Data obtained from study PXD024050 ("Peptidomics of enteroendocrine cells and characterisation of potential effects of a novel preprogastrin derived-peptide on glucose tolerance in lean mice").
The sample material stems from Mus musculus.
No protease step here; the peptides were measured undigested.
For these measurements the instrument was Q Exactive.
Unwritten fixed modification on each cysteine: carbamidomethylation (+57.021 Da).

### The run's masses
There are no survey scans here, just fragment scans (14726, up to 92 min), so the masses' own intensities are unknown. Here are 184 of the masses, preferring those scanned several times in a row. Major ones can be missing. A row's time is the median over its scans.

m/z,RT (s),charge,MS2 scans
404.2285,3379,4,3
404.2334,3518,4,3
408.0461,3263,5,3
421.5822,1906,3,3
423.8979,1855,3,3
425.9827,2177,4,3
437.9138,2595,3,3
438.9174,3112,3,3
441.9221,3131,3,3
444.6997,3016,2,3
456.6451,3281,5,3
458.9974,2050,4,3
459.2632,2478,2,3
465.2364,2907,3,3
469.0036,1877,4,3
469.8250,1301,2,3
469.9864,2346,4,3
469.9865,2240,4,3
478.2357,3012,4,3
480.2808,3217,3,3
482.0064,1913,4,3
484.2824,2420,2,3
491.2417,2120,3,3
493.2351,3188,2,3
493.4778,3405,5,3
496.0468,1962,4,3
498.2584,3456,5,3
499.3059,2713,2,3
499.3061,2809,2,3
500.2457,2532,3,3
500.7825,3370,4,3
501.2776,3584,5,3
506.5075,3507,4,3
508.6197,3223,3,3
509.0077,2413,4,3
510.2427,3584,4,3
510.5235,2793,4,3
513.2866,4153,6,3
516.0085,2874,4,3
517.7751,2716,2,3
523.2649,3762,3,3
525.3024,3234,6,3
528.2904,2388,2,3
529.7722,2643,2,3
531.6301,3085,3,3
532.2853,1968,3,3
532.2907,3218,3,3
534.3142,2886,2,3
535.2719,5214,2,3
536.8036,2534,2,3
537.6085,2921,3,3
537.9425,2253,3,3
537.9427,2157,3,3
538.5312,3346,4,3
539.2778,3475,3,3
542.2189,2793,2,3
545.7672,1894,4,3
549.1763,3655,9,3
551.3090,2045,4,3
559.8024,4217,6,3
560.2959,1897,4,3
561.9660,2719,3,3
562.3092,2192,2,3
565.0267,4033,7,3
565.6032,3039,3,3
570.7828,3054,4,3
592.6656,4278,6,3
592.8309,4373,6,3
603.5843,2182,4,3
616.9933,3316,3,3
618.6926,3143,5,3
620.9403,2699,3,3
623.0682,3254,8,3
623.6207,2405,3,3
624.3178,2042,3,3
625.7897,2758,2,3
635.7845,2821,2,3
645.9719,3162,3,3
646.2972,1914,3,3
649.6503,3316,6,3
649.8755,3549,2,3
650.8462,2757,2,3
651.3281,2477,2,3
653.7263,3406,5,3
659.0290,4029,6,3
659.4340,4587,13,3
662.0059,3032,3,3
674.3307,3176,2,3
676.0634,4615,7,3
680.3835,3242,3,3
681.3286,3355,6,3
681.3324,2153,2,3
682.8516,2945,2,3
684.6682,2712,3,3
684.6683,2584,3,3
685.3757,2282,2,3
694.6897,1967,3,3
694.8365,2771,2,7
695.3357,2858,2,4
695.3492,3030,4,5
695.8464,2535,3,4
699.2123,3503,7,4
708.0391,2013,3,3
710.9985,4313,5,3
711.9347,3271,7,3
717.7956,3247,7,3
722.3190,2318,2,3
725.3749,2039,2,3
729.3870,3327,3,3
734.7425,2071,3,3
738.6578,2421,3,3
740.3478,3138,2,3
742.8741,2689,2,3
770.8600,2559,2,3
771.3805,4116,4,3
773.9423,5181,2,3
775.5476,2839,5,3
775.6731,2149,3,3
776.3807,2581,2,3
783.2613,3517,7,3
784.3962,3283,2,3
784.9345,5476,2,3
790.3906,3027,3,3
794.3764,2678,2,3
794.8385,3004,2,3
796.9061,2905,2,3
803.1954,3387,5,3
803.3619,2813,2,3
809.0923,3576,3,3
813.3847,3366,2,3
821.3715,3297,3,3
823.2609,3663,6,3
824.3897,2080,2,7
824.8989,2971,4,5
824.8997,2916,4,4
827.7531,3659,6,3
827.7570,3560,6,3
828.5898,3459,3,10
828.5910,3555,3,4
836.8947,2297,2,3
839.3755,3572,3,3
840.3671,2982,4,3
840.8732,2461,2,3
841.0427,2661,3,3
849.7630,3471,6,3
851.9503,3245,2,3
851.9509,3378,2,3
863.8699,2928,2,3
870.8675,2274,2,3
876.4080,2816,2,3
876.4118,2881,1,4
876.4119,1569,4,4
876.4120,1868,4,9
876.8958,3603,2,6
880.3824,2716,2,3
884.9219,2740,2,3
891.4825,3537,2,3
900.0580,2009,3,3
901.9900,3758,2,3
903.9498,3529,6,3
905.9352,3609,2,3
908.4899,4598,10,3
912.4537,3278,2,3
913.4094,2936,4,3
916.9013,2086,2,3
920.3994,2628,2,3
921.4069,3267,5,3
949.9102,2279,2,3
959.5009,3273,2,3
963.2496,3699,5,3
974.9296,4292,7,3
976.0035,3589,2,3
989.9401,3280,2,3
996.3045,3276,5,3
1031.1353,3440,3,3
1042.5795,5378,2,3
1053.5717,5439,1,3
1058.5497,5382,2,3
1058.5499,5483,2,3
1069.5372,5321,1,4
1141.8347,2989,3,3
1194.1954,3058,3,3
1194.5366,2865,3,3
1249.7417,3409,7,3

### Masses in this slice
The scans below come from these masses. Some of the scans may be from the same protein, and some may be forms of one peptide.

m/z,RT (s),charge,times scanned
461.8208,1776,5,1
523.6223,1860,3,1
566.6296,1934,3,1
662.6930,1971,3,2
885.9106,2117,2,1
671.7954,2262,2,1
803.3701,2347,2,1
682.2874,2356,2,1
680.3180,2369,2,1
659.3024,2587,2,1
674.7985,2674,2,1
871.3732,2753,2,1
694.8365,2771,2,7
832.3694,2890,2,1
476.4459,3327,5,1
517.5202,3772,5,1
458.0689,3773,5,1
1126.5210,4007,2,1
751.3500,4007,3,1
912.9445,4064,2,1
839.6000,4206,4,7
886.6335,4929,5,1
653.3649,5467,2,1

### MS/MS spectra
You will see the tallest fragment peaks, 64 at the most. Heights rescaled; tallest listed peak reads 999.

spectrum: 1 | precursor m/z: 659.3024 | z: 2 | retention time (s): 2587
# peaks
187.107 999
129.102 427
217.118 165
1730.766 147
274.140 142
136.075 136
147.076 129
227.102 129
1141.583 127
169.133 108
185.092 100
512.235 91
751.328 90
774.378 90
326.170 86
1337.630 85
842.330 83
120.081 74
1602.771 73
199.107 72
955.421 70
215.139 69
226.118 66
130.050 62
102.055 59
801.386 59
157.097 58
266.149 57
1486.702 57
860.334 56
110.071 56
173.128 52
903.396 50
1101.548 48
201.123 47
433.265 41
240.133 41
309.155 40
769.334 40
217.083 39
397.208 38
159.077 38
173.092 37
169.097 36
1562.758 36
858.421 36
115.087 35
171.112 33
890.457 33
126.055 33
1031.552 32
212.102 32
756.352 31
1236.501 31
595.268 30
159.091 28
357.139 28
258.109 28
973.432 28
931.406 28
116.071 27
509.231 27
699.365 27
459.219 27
Assignment: PEVADTCSLASPA
Match confidence: 0.99
Could also be: none
Peaks accounted for:
mz,ion
187.107,y2
274.140,y3
227.102,b2
512.235,b5
326.170,b3
842.330,b8-H2O
199.107,a2
955.421,b9-H2O
102.055,immonium E
397.208,b4
169.097,y2-H2O
595.268,b6-H2O
973.432,b9

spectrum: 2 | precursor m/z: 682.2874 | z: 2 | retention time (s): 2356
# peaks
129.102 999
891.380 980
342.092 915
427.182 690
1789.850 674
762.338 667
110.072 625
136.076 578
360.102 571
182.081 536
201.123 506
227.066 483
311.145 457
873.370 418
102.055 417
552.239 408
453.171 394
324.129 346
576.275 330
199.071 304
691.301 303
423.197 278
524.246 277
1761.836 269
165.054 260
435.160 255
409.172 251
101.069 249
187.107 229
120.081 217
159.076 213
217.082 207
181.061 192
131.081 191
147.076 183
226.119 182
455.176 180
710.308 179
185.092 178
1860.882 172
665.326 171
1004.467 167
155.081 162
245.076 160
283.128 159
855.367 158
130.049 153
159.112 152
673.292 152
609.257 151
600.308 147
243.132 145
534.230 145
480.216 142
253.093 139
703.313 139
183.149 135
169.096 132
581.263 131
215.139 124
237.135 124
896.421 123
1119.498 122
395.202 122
Assignment: EDDIEADHVGTY
Match confidence: 0.99
Could also be: none
Peaks accounted for:
mz,ion
891.380,y8
342.092,b3-H2O
762.338,y7
110.072,immonium H
136.076,immonium Y
360.102,b3
182.081,y1
227.066,b2-H2O
873.370,y8-H2O
102.055,a1
453.171,EADH internal
324.129,ADH internal
576.275,y5
691.301,y6
423.197,ADHV internal
159.076,GT internal
217.082,a2
131.081,GT-CO internal
455.176,b4-H2O
1004.467,y9
245.076,b2
283.128,y2
243.132,IE internal
253.093,DH internal
215.139,IE-CO internal
237.135,HV internal
1119.498,y10
395.202,HVGT internal

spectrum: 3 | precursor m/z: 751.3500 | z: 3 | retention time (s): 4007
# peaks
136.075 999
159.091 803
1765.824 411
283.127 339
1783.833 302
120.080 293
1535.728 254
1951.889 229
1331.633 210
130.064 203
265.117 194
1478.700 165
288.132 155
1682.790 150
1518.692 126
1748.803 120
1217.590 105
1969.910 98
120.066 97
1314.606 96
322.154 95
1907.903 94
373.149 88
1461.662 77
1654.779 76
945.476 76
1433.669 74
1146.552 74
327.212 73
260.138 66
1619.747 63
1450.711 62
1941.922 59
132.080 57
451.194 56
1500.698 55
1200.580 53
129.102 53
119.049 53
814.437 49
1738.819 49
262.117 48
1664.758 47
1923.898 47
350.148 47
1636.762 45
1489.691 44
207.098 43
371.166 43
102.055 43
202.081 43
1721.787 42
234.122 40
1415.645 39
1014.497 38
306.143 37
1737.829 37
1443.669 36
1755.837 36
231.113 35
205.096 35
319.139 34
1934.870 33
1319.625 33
Assignment: GLRTKEEMSNANFGFTWYT
Match confidence: 0.99
Could also be: none
Peaks accounted for:
mz,ion
136.075,immonium Y
159.091,immonium W
1765.824,b16-H2O
283.127,y2
1783.833,b16
120.080,immonium F
1535.728,b14
1951.889,b17-H2O
1331.633,b12
265.117,y2-H2O
1478.700,b13
288.132,TW internal
1682.790,b15
1518.692,b14-NH3
1217.590,b11
1969.910,b17
120.066,y1
1314.606,b12-NH3
322.154,WY-CO internal
1461.662,b13-NH3
945.476,b8
1146.552,b10
327.212,b3
260.138,TW-CO internal
1450.711,a13
1941.922,a17
451.194,y3-H2O
814.437,b7
262.117,NF internal
350.148,WY internal
102.055,y1-H2O
202.081,SN internal
234.122,NF-CO internal
1014.497,b9-H2O
306.143,GFT internal
1755.837,a16
205.096,FG internal
319.139,NFG internal

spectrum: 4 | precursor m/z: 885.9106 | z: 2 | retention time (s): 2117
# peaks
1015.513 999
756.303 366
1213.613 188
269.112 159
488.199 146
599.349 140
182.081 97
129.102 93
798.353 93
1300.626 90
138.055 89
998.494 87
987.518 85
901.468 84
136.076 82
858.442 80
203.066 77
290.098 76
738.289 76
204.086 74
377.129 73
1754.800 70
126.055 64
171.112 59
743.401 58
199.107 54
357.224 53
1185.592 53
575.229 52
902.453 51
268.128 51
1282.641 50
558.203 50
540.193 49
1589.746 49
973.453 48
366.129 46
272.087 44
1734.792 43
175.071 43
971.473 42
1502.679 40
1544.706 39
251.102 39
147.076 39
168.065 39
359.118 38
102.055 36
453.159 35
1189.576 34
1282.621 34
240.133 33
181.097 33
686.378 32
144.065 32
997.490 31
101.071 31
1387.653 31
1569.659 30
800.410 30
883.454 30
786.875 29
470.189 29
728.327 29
Assignment: LSRLESGGTNPTSSDSY
Match confidence: 0.99
Could also be: none
Peaks accounted for:
mz,ion
1015.513,b10
756.303,y7
1213.613,b12
269.112,y2
488.199,PTSSD internal
599.349,b5
182.081,y1
998.494,b10-NH3
987.518,a10
901.468,b9
136.076,immonium Y
203.066,SD internal
290.098,SSD internal
738.289,y7-H2O
377.129,SSDS internal
171.112,PT-CO internal
743.401,b7
199.107,PT internal
357.224,b3
575.229,PTSSDS internal
1282.641,b13-H2O
558.203,y5
540.193,y5-H2O
1589.746,b16
366.129,y3-H2O
272.087,SSD-H2O internal
175.071,SS internal
251.102,y2-H2O
147.076,SS-CO internal
102.055,immonium E
453.159,y4-H2O
181.097,PT-H2O internal
686.378,b6
883.454,b9-H2O

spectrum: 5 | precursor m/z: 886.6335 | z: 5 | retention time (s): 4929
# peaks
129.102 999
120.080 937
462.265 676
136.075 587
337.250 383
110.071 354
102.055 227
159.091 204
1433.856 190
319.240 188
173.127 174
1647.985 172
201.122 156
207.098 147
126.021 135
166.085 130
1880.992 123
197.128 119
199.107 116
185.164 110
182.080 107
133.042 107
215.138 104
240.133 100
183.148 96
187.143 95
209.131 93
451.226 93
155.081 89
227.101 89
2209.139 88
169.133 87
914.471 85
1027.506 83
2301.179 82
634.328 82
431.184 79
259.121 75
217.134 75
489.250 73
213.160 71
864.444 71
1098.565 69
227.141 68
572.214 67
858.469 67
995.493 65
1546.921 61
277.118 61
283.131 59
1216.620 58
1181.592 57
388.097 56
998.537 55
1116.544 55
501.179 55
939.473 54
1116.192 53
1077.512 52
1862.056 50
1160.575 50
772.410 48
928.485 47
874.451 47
Assignment: none found

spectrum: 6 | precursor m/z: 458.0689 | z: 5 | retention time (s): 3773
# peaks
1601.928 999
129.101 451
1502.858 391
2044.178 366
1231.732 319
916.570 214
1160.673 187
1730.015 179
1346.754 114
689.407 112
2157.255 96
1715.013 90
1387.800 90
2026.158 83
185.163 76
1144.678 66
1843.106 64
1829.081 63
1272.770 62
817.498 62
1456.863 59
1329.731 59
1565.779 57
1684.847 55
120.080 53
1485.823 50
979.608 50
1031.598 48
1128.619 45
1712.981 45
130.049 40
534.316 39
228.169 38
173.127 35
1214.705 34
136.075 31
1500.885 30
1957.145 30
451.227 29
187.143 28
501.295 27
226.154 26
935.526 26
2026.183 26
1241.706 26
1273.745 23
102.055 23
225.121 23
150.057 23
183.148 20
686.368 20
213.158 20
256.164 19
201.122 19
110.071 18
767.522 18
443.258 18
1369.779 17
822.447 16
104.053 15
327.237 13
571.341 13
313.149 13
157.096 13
Assignment: [+42.0106]-SLSNKLTLDKLDVKGKRVVM
Match confidence: 0.99
Could also be: none
Peaks accounted for:
mz,ion
1601.928,y14
2044.178,y18
916.570,y8
689.407,y6
2157.255,y19
1715.013,y15
1387.800,y12
1144.678,y10
1843.106,y16
1272.770,y11
817.498,y7
1031.598,y9
130.049,b1
228.169,VK internal
173.127,LS-CO internal
1500.885,y13
1957.145,y17
2026.183,y18-H2O
102.055,a1
225.121,b2-H2O
150.057,y1
201.122,LS internal
443.258,LSNK internal
1369.779,y12-H2O
104.053,immonium M

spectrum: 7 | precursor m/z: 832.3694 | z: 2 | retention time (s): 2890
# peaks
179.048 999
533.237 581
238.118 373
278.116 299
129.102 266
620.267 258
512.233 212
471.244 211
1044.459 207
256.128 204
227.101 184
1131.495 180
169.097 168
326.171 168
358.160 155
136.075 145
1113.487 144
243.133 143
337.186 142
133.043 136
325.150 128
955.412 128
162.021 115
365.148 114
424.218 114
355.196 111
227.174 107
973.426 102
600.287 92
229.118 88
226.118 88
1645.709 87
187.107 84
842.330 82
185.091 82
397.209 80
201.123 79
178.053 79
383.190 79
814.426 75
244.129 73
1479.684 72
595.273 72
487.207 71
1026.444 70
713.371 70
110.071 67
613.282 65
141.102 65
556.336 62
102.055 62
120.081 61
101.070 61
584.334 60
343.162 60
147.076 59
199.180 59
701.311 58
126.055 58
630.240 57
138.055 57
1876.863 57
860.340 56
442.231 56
Relative to scan 1, the neutral mass is about 346.13 Da heavier. Recurring here: that scan's b2, b3, b4, b5 and b9. Shifted by that mass: that scan's y2 to 533.237 (y5 here), y3 to 620.267 (y6 here).
Assignment: PEVADTCSLASPASVC
Match confidence: 0.99
Could also be: none
Peaks accounted for:
mz,ion
179.048,y1
533.237,y5
238.118,ASP-H2O internal
278.116,y2
620.267,y6
512.233,b5
1044.459,b10
256.128,ASP internal
227.101,b2
1131.495,b11
169.097,PA internal
326.171,b3
1113.487,b11-H2O
133.043,immonium C(cam)
955.412,b9-H2O
365.148,y3
355.196,PASV internal
973.426,b9
229.118,EV internal
187.107,SV internal
842.330,b8-H2O
185.091,SP internal
397.209,b4
201.123,SL internal
595.273,b6-H2O
1026.444,b10-H2O
613.282,b6
141.102,PA-CO internal
102.055,immonium E
343.162,SPAS internal
860.340,b8

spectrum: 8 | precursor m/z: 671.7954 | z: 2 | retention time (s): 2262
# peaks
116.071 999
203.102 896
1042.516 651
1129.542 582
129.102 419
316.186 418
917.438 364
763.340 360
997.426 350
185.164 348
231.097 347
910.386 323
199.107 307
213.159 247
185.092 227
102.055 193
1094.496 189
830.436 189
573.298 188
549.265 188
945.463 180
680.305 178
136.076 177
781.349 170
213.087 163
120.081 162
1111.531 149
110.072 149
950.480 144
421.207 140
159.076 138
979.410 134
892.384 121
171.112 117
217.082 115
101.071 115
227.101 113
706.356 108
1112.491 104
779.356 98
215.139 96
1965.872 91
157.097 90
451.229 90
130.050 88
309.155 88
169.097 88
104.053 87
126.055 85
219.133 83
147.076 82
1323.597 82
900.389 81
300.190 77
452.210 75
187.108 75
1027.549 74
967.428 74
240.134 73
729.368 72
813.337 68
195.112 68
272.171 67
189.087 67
Assignment: TEPPPEQMTESP
Match confidence: 0.90
Could also be: none
Peaks accounted for:
mz,ion
116.071,y1
203.102,y2
997.426,y9-H2O
231.097,b2
185.092,y2-H2O
102.055,immonium E
549.265,PPPEQ internal
680.305,PPPEQM internal
213.087,b2-H2O
421.207,EPPP internal
892.384,b8-H2O
101.071,immonium Q
1112.491,y10
779.356,b7
104.053,immonium M
452.210,PPEQ internal

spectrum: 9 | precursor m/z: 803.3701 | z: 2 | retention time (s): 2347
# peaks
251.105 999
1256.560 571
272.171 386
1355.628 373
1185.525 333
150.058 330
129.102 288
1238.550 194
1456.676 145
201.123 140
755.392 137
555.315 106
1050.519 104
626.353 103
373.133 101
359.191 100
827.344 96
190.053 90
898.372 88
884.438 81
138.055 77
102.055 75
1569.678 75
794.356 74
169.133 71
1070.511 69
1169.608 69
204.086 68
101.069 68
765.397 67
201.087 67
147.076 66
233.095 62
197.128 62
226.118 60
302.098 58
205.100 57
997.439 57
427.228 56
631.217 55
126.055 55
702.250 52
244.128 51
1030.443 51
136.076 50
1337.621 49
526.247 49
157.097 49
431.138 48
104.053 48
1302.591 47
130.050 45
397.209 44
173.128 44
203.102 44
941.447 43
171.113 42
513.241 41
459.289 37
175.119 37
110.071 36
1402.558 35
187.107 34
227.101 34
Assignment: KTEPVAEEGEDAVTM
Match confidence: 0.99
Could also be: none
Peaks accounted for:
mz,ion
251.105,y2
1256.560,b12
1355.628,b13
1185.525,b11
150.058,y1
1238.550,b12-H2O
1456.676,b14
201.123,VT internal
755.392,b7
555.315,b5
626.353,b6
373.133,GEDA internal
359.191,b3
884.438,b8
102.055,immonium E
794.356,prec-H2O²⁺
169.133,PV-CO internal
201.087,AE internal
233.095,y2-H2O
197.128,PV internal
302.098,GED internal
1337.621,b13-H2O
526.247,PVAEE internal
431.138,EGED internal
104.053,immonium M
397.209,EPVA internal
173.128,VT-CO internal
941.447,b9
171.113,VA internal
227.101,EP internal

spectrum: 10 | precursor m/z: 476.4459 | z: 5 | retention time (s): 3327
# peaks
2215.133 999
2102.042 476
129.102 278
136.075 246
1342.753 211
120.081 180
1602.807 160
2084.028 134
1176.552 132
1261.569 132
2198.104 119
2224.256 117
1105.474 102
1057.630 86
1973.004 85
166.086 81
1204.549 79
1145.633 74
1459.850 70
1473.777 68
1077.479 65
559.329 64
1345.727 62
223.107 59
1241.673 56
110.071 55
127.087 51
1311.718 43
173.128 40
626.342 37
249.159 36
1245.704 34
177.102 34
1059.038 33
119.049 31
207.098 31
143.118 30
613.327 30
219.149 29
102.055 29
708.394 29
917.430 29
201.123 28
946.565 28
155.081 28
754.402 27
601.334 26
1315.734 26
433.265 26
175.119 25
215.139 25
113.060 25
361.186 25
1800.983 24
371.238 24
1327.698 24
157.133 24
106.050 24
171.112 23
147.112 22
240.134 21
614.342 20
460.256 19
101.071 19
Assignment: YLERVDEMHRRKYARCPV
Match confidence: 0.90
Could also be: none
Peaks accounted for:
mz,ion
2215.133,y17
2102.042,y16
136.075,immonium Y
1602.807,y12
2084.028,y16-H2O
2198.104,y17-NH3
1973.004,y15
1473.777,y11
110.071,immonium H
249.159,a2
102.055,immonium E
215.139,y2

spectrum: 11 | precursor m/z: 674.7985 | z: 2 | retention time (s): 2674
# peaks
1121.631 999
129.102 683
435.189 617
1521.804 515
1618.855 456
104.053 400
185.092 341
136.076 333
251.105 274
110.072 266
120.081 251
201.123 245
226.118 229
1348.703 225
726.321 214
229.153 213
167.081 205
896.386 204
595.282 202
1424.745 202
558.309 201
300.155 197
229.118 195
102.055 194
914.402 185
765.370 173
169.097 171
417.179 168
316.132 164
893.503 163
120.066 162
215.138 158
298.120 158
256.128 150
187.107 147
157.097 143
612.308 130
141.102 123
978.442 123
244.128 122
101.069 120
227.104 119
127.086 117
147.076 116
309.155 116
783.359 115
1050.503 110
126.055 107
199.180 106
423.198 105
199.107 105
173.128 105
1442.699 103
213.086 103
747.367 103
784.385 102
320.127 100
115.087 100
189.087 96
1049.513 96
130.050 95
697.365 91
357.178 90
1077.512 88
Assignment: TSPASGGPQMPSMT
Match confidence: 0.90
Could also be: none
Peaks accounted for:
mz,ion
435.189,y4
104.053,immonium M
251.105,y2
896.386,b10-H2O
102.055,y1-H2O
914.402,b10
417.179,y4-H2O
316.132,MPS internal
120.066,y1
298.120,MPS-H2O internal
256.128,SPA internal
101.069,immonium Q
783.359,b9
320.127,y3-H2O
189.087,b2
357.178,b4

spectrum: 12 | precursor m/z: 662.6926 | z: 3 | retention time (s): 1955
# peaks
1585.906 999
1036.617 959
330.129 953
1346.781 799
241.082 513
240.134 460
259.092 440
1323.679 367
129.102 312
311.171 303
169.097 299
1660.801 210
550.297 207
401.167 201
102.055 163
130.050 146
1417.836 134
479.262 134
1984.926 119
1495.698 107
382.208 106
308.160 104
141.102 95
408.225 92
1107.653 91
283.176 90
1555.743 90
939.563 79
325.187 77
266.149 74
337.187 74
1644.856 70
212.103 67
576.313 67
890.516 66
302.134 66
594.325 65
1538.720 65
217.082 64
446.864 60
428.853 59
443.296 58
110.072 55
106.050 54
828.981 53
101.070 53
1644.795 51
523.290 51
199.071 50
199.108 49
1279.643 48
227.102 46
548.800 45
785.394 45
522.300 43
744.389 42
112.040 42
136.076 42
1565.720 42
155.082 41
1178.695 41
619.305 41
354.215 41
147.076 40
Assignment: [+42.0106]-SEAAPAAPAAAPPAEKAPAKK
Match confidence: 0.99
Could also be: none
Peaks accounted for:
mz,ion
1585.906,y17
1036.617,y10
330.129,b3
1346.781,y14
241.082,b2-H2O
240.134,AAP internal
259.092,b2
129.102,y1-H2O
311.171,AAPA internal
169.097,AP internal
401.167,b4
102.055,a1
130.050,b1
479.262,PAAPAA internal
141.102,AP-CO internal
408.225,PAAPA internal
1107.653,y11
939.563,y9
266.149,APP internal
337.187,PAAP internal
302.134,a3
594.325,PPAEKA internal
443.296,y4
828.981,y18²⁺
523.290,PPAEK internal
1178.695,y12

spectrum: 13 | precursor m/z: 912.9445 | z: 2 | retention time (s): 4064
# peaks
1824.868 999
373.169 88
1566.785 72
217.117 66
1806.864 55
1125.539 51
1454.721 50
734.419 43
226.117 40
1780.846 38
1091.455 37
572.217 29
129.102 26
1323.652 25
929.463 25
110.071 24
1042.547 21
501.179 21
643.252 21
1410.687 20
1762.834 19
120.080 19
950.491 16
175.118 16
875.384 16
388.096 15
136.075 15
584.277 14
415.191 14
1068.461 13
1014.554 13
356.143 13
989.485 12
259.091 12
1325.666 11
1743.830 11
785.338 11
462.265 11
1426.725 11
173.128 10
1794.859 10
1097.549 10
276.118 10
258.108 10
Assignment: [+42.0106]-TDRSPFETDMLTLTR
Match confidence: 0.90
Could also be: none
Peaks accounted for:
mz,ion
1824.868,prec
1566.785,y13
734.419,y6
1091.455,b9
1323.652,y11
1410.687,y12
120.080,immonium F
950.491,y8
175.118,y1
875.384,b7
415.191,b3
259.091,b2

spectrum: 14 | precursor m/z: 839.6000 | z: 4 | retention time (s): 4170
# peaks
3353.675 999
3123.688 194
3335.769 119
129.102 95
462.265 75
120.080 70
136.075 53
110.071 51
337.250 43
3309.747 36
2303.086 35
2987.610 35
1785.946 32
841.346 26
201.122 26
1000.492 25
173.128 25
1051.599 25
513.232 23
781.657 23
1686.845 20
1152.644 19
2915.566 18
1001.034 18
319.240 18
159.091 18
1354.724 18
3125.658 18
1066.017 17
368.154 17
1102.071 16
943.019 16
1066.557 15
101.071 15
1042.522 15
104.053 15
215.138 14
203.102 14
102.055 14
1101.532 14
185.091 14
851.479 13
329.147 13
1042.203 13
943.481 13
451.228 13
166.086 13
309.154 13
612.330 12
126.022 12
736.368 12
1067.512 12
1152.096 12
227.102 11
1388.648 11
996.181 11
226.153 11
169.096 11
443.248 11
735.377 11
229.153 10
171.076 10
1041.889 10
Assignment: unknown

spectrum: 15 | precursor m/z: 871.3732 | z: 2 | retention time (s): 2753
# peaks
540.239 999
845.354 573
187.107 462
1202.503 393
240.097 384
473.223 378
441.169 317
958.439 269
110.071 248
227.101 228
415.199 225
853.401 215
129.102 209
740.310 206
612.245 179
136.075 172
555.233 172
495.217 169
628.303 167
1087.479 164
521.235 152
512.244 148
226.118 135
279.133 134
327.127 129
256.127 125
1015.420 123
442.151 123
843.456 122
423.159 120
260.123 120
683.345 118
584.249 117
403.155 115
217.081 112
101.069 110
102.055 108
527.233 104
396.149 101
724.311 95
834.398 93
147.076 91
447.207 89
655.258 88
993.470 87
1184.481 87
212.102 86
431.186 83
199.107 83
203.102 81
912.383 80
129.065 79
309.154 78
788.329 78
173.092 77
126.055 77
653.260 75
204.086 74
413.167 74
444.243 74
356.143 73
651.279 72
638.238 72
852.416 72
Assignment: [-17.0265]-QQSNVDELGCSHLGQS
Match confidence: 0.99
Could also be: none
Peaks accounted for:
mz,ion
540.239,b5
845.354,y8
1202.503,y11
240.097,b2
441.169,b4
958.439,y9
110.071,immonium H
628.303,y6
1087.479,y10
512.244,a5
327.127,b3
442.151,GCSH internal
423.159,b4-H2O
217.081,y2-NH3
102.055,immonium E
655.258,b6
1184.481,y11-H2O
212.102,a2
788.329,y7
638.238,b6-NH3

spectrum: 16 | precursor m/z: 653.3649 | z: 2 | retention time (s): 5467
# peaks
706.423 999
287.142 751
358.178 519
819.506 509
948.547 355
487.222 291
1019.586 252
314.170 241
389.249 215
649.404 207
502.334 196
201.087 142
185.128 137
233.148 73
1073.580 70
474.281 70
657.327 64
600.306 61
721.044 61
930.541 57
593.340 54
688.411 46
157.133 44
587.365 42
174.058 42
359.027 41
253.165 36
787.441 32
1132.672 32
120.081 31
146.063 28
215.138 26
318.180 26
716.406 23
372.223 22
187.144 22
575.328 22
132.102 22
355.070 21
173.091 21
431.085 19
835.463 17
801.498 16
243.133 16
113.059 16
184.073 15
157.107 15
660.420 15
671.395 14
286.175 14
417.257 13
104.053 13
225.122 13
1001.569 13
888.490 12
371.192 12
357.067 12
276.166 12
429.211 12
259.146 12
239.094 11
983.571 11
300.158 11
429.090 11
Assignment: [+42.0106]-MLAELGFIRTI
Match confidence: 0.99
Could also be: none
Peaks accounted for:
mz,ion
706.423,y6
287.142,b2
358.178,b3
819.506,y7
948.547,y8
487.222,b4
1019.586,y9
314.170,LAE internal
389.249,y3
649.404,y5
502.334,y4
201.087,AE internal
185.128,LA internal
233.148,y2
1073.580,b9
474.281,GFIR internal
657.327,b6
600.306,b5
930.541,y8-H2O
688.411,y6-H2O
157.133,LA-CO internal
174.058,b1
1132.672,y10
120.081,immonium F
146.063,a1
215.138,y2-H2O
318.180,LGF internal
372.223,y3-NH3
132.102,y1
173.091,AE-CO internal
801.498,y7-H2O
243.133,EL internal
417.257,FIR internal
104.053,immonium M
225.122,EL-H2O internal
1001.569,y9-H2O
371.192,AELG internal
259.146,a2

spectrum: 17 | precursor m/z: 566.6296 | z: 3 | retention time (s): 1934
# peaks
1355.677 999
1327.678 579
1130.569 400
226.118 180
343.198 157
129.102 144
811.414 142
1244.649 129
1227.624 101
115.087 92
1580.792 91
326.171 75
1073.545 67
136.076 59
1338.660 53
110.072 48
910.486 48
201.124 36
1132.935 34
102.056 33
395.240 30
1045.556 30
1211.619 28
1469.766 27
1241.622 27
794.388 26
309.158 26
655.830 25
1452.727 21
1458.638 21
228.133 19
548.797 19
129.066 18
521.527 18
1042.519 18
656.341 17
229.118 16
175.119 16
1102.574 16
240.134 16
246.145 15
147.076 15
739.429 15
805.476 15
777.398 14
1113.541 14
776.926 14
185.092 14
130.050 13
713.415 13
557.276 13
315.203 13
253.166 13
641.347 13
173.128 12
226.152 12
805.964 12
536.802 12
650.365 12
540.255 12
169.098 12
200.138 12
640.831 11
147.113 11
Assignment: RAPSRQDVYGPQPQV
Match confidence: 0.99
Could also be: none
Peaks accounted for:
mz,ion
1355.677,b12
1327.678,a12
1130.569,b10
226.118,PQ internal
343.198,y3
811.414,b7
1227.624,b11
1580.792,b14
326.171,y3-NH3
1073.545,b9
136.076,immonium Y
1338.660,b12-NH3
910.486,b8
1045.556,a9
794.388,b7-NH3
1452.727,b13
228.133,y2-H2O
229.118,y2-NH3
1102.574,a10
246.145,y2
1113.541,b10-NH3
185.092,PS internal
557.276,b10-NH3²⁺
169.098,AP internal

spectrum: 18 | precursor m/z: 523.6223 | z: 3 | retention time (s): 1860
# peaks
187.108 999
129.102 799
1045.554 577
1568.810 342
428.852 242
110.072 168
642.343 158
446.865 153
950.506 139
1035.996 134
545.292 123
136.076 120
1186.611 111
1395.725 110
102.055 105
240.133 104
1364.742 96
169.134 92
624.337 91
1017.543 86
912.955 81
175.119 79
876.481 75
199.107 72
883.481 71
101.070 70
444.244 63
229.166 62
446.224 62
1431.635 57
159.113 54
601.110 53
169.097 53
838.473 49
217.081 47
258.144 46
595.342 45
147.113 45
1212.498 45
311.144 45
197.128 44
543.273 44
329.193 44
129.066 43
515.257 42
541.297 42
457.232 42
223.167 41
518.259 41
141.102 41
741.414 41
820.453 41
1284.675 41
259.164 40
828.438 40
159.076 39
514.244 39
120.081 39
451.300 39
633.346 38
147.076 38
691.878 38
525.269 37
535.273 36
Assignment: VSEKTPVSEKTPVPA
Match confidence: 0.99
Could also be: none
Peaks accounted for:
mz,ion
187.108,b2
642.343,b6
545.292,b5
102.055,immonium E
1364.742,b13-H2O
624.337,b6-H2O
444.244,b4
446.224,SEKT internal
159.113,a2
169.097,b2-H2O
595.342,y6-NH3
541.297,PVSEK internal
741.414,b7
828.438,b8
633.346,b12-H2O²⁺
691.878,b13²⁺

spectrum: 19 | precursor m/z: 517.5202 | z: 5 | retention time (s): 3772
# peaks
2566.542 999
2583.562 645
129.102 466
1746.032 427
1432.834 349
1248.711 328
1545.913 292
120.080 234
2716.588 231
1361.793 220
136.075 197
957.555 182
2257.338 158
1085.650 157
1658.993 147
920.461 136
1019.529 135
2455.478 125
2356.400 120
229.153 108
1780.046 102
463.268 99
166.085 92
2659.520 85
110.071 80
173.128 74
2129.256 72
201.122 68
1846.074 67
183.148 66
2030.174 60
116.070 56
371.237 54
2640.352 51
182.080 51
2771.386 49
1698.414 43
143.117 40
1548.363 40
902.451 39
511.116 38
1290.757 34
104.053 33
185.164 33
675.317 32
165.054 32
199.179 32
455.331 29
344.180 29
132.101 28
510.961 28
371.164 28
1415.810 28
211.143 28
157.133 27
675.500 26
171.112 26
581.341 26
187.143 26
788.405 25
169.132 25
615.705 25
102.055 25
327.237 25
Assignment: KVVKVANVSLLALYKGKKERPRS
Match confidence: 0.99
Could also be: none
Peaks accounted for:
mz,ion
2583.562,prec
1746.032,y15
1432.834,y12
1248.711,y10
1545.913,y13
1361.793,y11
136.075,immonium Y
957.555,y8
2257.338,y20
1085.650,y9
1658.993,y14
2455.478,y22
2356.400,y21
2129.256,y19
2030.174,y18
455.331,b4
1415.810,y12-NH3
211.143,b2-NH3
615.705,y16³⁺
102.055,immonium E
327.237,b3

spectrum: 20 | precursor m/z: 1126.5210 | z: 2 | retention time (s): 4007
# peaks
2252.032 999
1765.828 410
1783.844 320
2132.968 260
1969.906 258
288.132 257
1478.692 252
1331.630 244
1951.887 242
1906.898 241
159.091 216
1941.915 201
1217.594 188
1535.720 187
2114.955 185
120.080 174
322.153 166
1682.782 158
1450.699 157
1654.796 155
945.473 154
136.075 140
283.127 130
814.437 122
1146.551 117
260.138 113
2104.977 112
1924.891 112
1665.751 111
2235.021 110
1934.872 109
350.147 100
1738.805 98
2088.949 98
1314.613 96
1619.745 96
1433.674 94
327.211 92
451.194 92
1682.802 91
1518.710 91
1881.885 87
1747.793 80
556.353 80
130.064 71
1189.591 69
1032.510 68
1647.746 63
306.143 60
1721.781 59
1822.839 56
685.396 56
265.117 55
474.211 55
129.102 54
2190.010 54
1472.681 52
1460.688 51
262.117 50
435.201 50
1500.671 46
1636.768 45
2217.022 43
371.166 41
The same neutral mass as scan 3, in a different charge state and at about the same time. The peaks in common include that scan's b11, b12, b13, b14, b15, b16, b17 and y2.
Assignment: GLRTKEEMSNANFGFTWYT
Match confidence: 0.99
Could also be: none
Peaks accounted for:
mz,ion
2252.032,prec
1765.828,b16-H2O
1783.844,b16
2132.968,b18
1969.906,b17
288.132,TW internal
1478.692,b13
1331.630,b12
1951.887,b17-H2O
159.091,immonium W
1941.915,a17
1217.594,b11
1535.720,b14
2114.955,b18-H2O
120.080,immonium F
322.153,WY-CO internal
1450.699,a13
1654.796,a15
945.473,b8
136.075,immonium Y
283.127,y2
814.437,b7
1146.551,b10
260.138,TW-CO internal
2104.977,a18
1665.751,b15-NH3
350.147,WY internal
1314.613,b12-NH3
327.211,b3
451.194,y3-H2O
1682.802,b15
556.353,b5
1189.591,a11
1032.510,b9
306.143,GFT internal
685.396,b6
265.117,y2-H2O
1460.688,b13-H2O
262.117,NF internal
435.201,FTW internal

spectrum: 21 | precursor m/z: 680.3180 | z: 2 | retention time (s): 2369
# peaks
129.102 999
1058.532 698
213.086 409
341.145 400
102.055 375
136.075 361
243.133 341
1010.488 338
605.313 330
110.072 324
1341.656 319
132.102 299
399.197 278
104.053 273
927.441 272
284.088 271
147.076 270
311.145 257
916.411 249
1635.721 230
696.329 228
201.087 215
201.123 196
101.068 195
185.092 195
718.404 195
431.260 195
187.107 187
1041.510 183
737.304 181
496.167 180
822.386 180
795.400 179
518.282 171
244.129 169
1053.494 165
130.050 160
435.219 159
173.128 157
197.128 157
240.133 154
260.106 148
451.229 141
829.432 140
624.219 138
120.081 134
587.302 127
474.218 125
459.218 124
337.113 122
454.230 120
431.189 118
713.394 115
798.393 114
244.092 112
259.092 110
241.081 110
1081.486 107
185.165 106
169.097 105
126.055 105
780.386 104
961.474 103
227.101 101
Assignment: EGDPDQLSKEEL
Match confidence: 0.99
Could also be: none
Peaks accounted for:
mz,ion
1058.532,y9
341.145,PDQ internal
102.055,a1
243.133,y2-H2O
605.313,y5
132.102,y1
284.088,b3-H2O
718.404,y6
1041.510,y9-NH3
737.304,b7-H2O
496.167,b5-H2O
518.282,y4
829.432,y7-NH3
624.219,b6-H2O
587.302,y5-H2O
474.218,SKEE internal
454.230,PDQL internal
1081.486,b10-H2O
961.474,y8

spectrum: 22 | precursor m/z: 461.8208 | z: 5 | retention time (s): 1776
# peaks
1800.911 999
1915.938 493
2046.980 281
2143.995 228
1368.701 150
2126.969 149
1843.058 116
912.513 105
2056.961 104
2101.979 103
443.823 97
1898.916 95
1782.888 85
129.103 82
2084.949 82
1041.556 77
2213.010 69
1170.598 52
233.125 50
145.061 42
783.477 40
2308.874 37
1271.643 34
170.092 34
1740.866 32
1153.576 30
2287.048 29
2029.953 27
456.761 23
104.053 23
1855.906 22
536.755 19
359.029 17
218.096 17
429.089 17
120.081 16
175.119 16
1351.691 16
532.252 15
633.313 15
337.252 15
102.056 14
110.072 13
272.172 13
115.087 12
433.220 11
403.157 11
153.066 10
Assignment: GSNMDFREPTEEERAQRPR
Match confidence: 0.99
Could also be: none
Peaks accounted for:
mz,ion
1800.911,y14
1915.938,y15
2046.980,y16
2143.995,y17-NH3
1368.701,y11
912.513,y7
1898.916,y15-NH3
1782.888,y14-H2O
1041.556,y8
1170.598,y9
145.061,b2
783.477,y6
1271.643,y10
1153.576,y9-NH3
2029.953,y16-NH3
456.761,y7²⁺
104.053,immonium M
120.081,immonium F
175.119,y1
102.056,immonium E
272.172,y2
433.220,FRE internal

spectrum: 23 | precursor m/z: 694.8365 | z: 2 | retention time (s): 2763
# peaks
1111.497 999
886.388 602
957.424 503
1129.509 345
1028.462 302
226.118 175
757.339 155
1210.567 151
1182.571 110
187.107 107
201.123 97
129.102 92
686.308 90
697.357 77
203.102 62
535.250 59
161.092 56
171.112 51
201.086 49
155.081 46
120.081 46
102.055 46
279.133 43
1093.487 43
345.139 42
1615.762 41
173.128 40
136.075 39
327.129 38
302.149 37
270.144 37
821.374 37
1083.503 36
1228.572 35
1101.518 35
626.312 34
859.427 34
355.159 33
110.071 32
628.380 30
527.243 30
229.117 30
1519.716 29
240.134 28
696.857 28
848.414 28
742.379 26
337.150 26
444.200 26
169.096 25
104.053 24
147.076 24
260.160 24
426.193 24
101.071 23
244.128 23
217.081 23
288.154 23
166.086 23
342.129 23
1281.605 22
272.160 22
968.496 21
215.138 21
Assignment: [+42.0106]-SAEREAAEAATVAA
Match confidence: 0.99
Could also be: none
Peaks accounted for:
mz,ion
1111.497,b11-H2O
886.388,b8
957.424,b9
1129.509,b11
1028.462,b10
226.118,AAT-H2O internal
757.339,b7
1210.567,b12-H2O
201.123,TV internal
686.308,b6
161.092,y2
171.112,VA internal
201.086,b2
102.055,a1
173.128,TV-CO internal
1228.572,b12
1101.518,a11
260.160,y3
244.128,AAT internal
1281.605,b13-H2O
272.160,ATV internal

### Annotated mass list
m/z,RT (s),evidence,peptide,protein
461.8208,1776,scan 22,GSNMDFREPTEEERAQRPR,Eif4h
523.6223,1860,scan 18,VSEKTPVSEKTPVPA,Lad1
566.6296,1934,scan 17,RAPSRQDVYGPQPQV,Ctnnd1
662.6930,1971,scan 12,[+42.0106]-SEAAPAAPAAAPPAEKAPAKK,H1-2
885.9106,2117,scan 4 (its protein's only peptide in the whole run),LSRLESGGTNPTSSDSY,Ppp1r12b (rests on one peptide)
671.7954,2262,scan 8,TEPPPEQMTESP,Tpd52
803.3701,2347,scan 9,KTEPVAEEGEDAVTM,Tpd52
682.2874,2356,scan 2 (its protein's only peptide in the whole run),EDDIEADHVGTY,H2-Aa (rests on one peptide)
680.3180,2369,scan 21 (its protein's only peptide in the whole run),EGDPDQLSKEEL,S100g (rests on one peptide)
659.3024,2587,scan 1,PEVADTCSLASPA,Lta4h
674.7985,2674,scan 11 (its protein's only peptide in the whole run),TSPASGGPQMPSMT,Sec24c (rests on one peptide)
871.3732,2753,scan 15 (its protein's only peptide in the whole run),[-17.0265]-QQSNVDELGCSHLGQS,Col3a1 (rests on one peptide)
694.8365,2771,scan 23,[+42.0106]-SAEREAAEAATVAA,Vat1
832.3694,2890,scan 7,PEVADTCSLASPASVC,Lta4h
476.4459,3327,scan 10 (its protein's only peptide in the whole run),YLERVDEMHRRKYARCPV,Hmgcs2 (rests on one peptide)
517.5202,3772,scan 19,KVVKVANVSLLALYKGKKERPRS,Rps23
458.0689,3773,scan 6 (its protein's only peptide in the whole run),[+42.0106]-SLSNKLTLDKLDVKGKRVVM,Pgk1 (rests on one peptide)
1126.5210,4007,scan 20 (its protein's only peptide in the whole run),GLRTKEEMSNANFGFTWYT,Ndufa13 (rests on one peptide)
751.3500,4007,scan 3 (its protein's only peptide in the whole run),GLRTKEEMSNANFGFTWYT,Ndufa13 (rests on one peptide)
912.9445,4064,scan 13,[+42.0106]-TDRSPFETDMLTLTR,Fbp2
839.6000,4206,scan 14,unknown,-
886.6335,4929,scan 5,unknown,-
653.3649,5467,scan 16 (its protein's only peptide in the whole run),[+42.0106]-MLAELGFIRTI,Ddx27 (rests on one peptide)

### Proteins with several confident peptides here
- Scans 1 and 7: 2 peptides of Leukotriene A-4 hydrolase (Lta4h, P24527). These scans cover residues 2-17 of its 611 residues.
- Scans 8 and 9: 2 peptides of Tumor protein D52 (Tpd52, Q62393). These scans cover residues 49-63 and 213-224 of its 224 residues.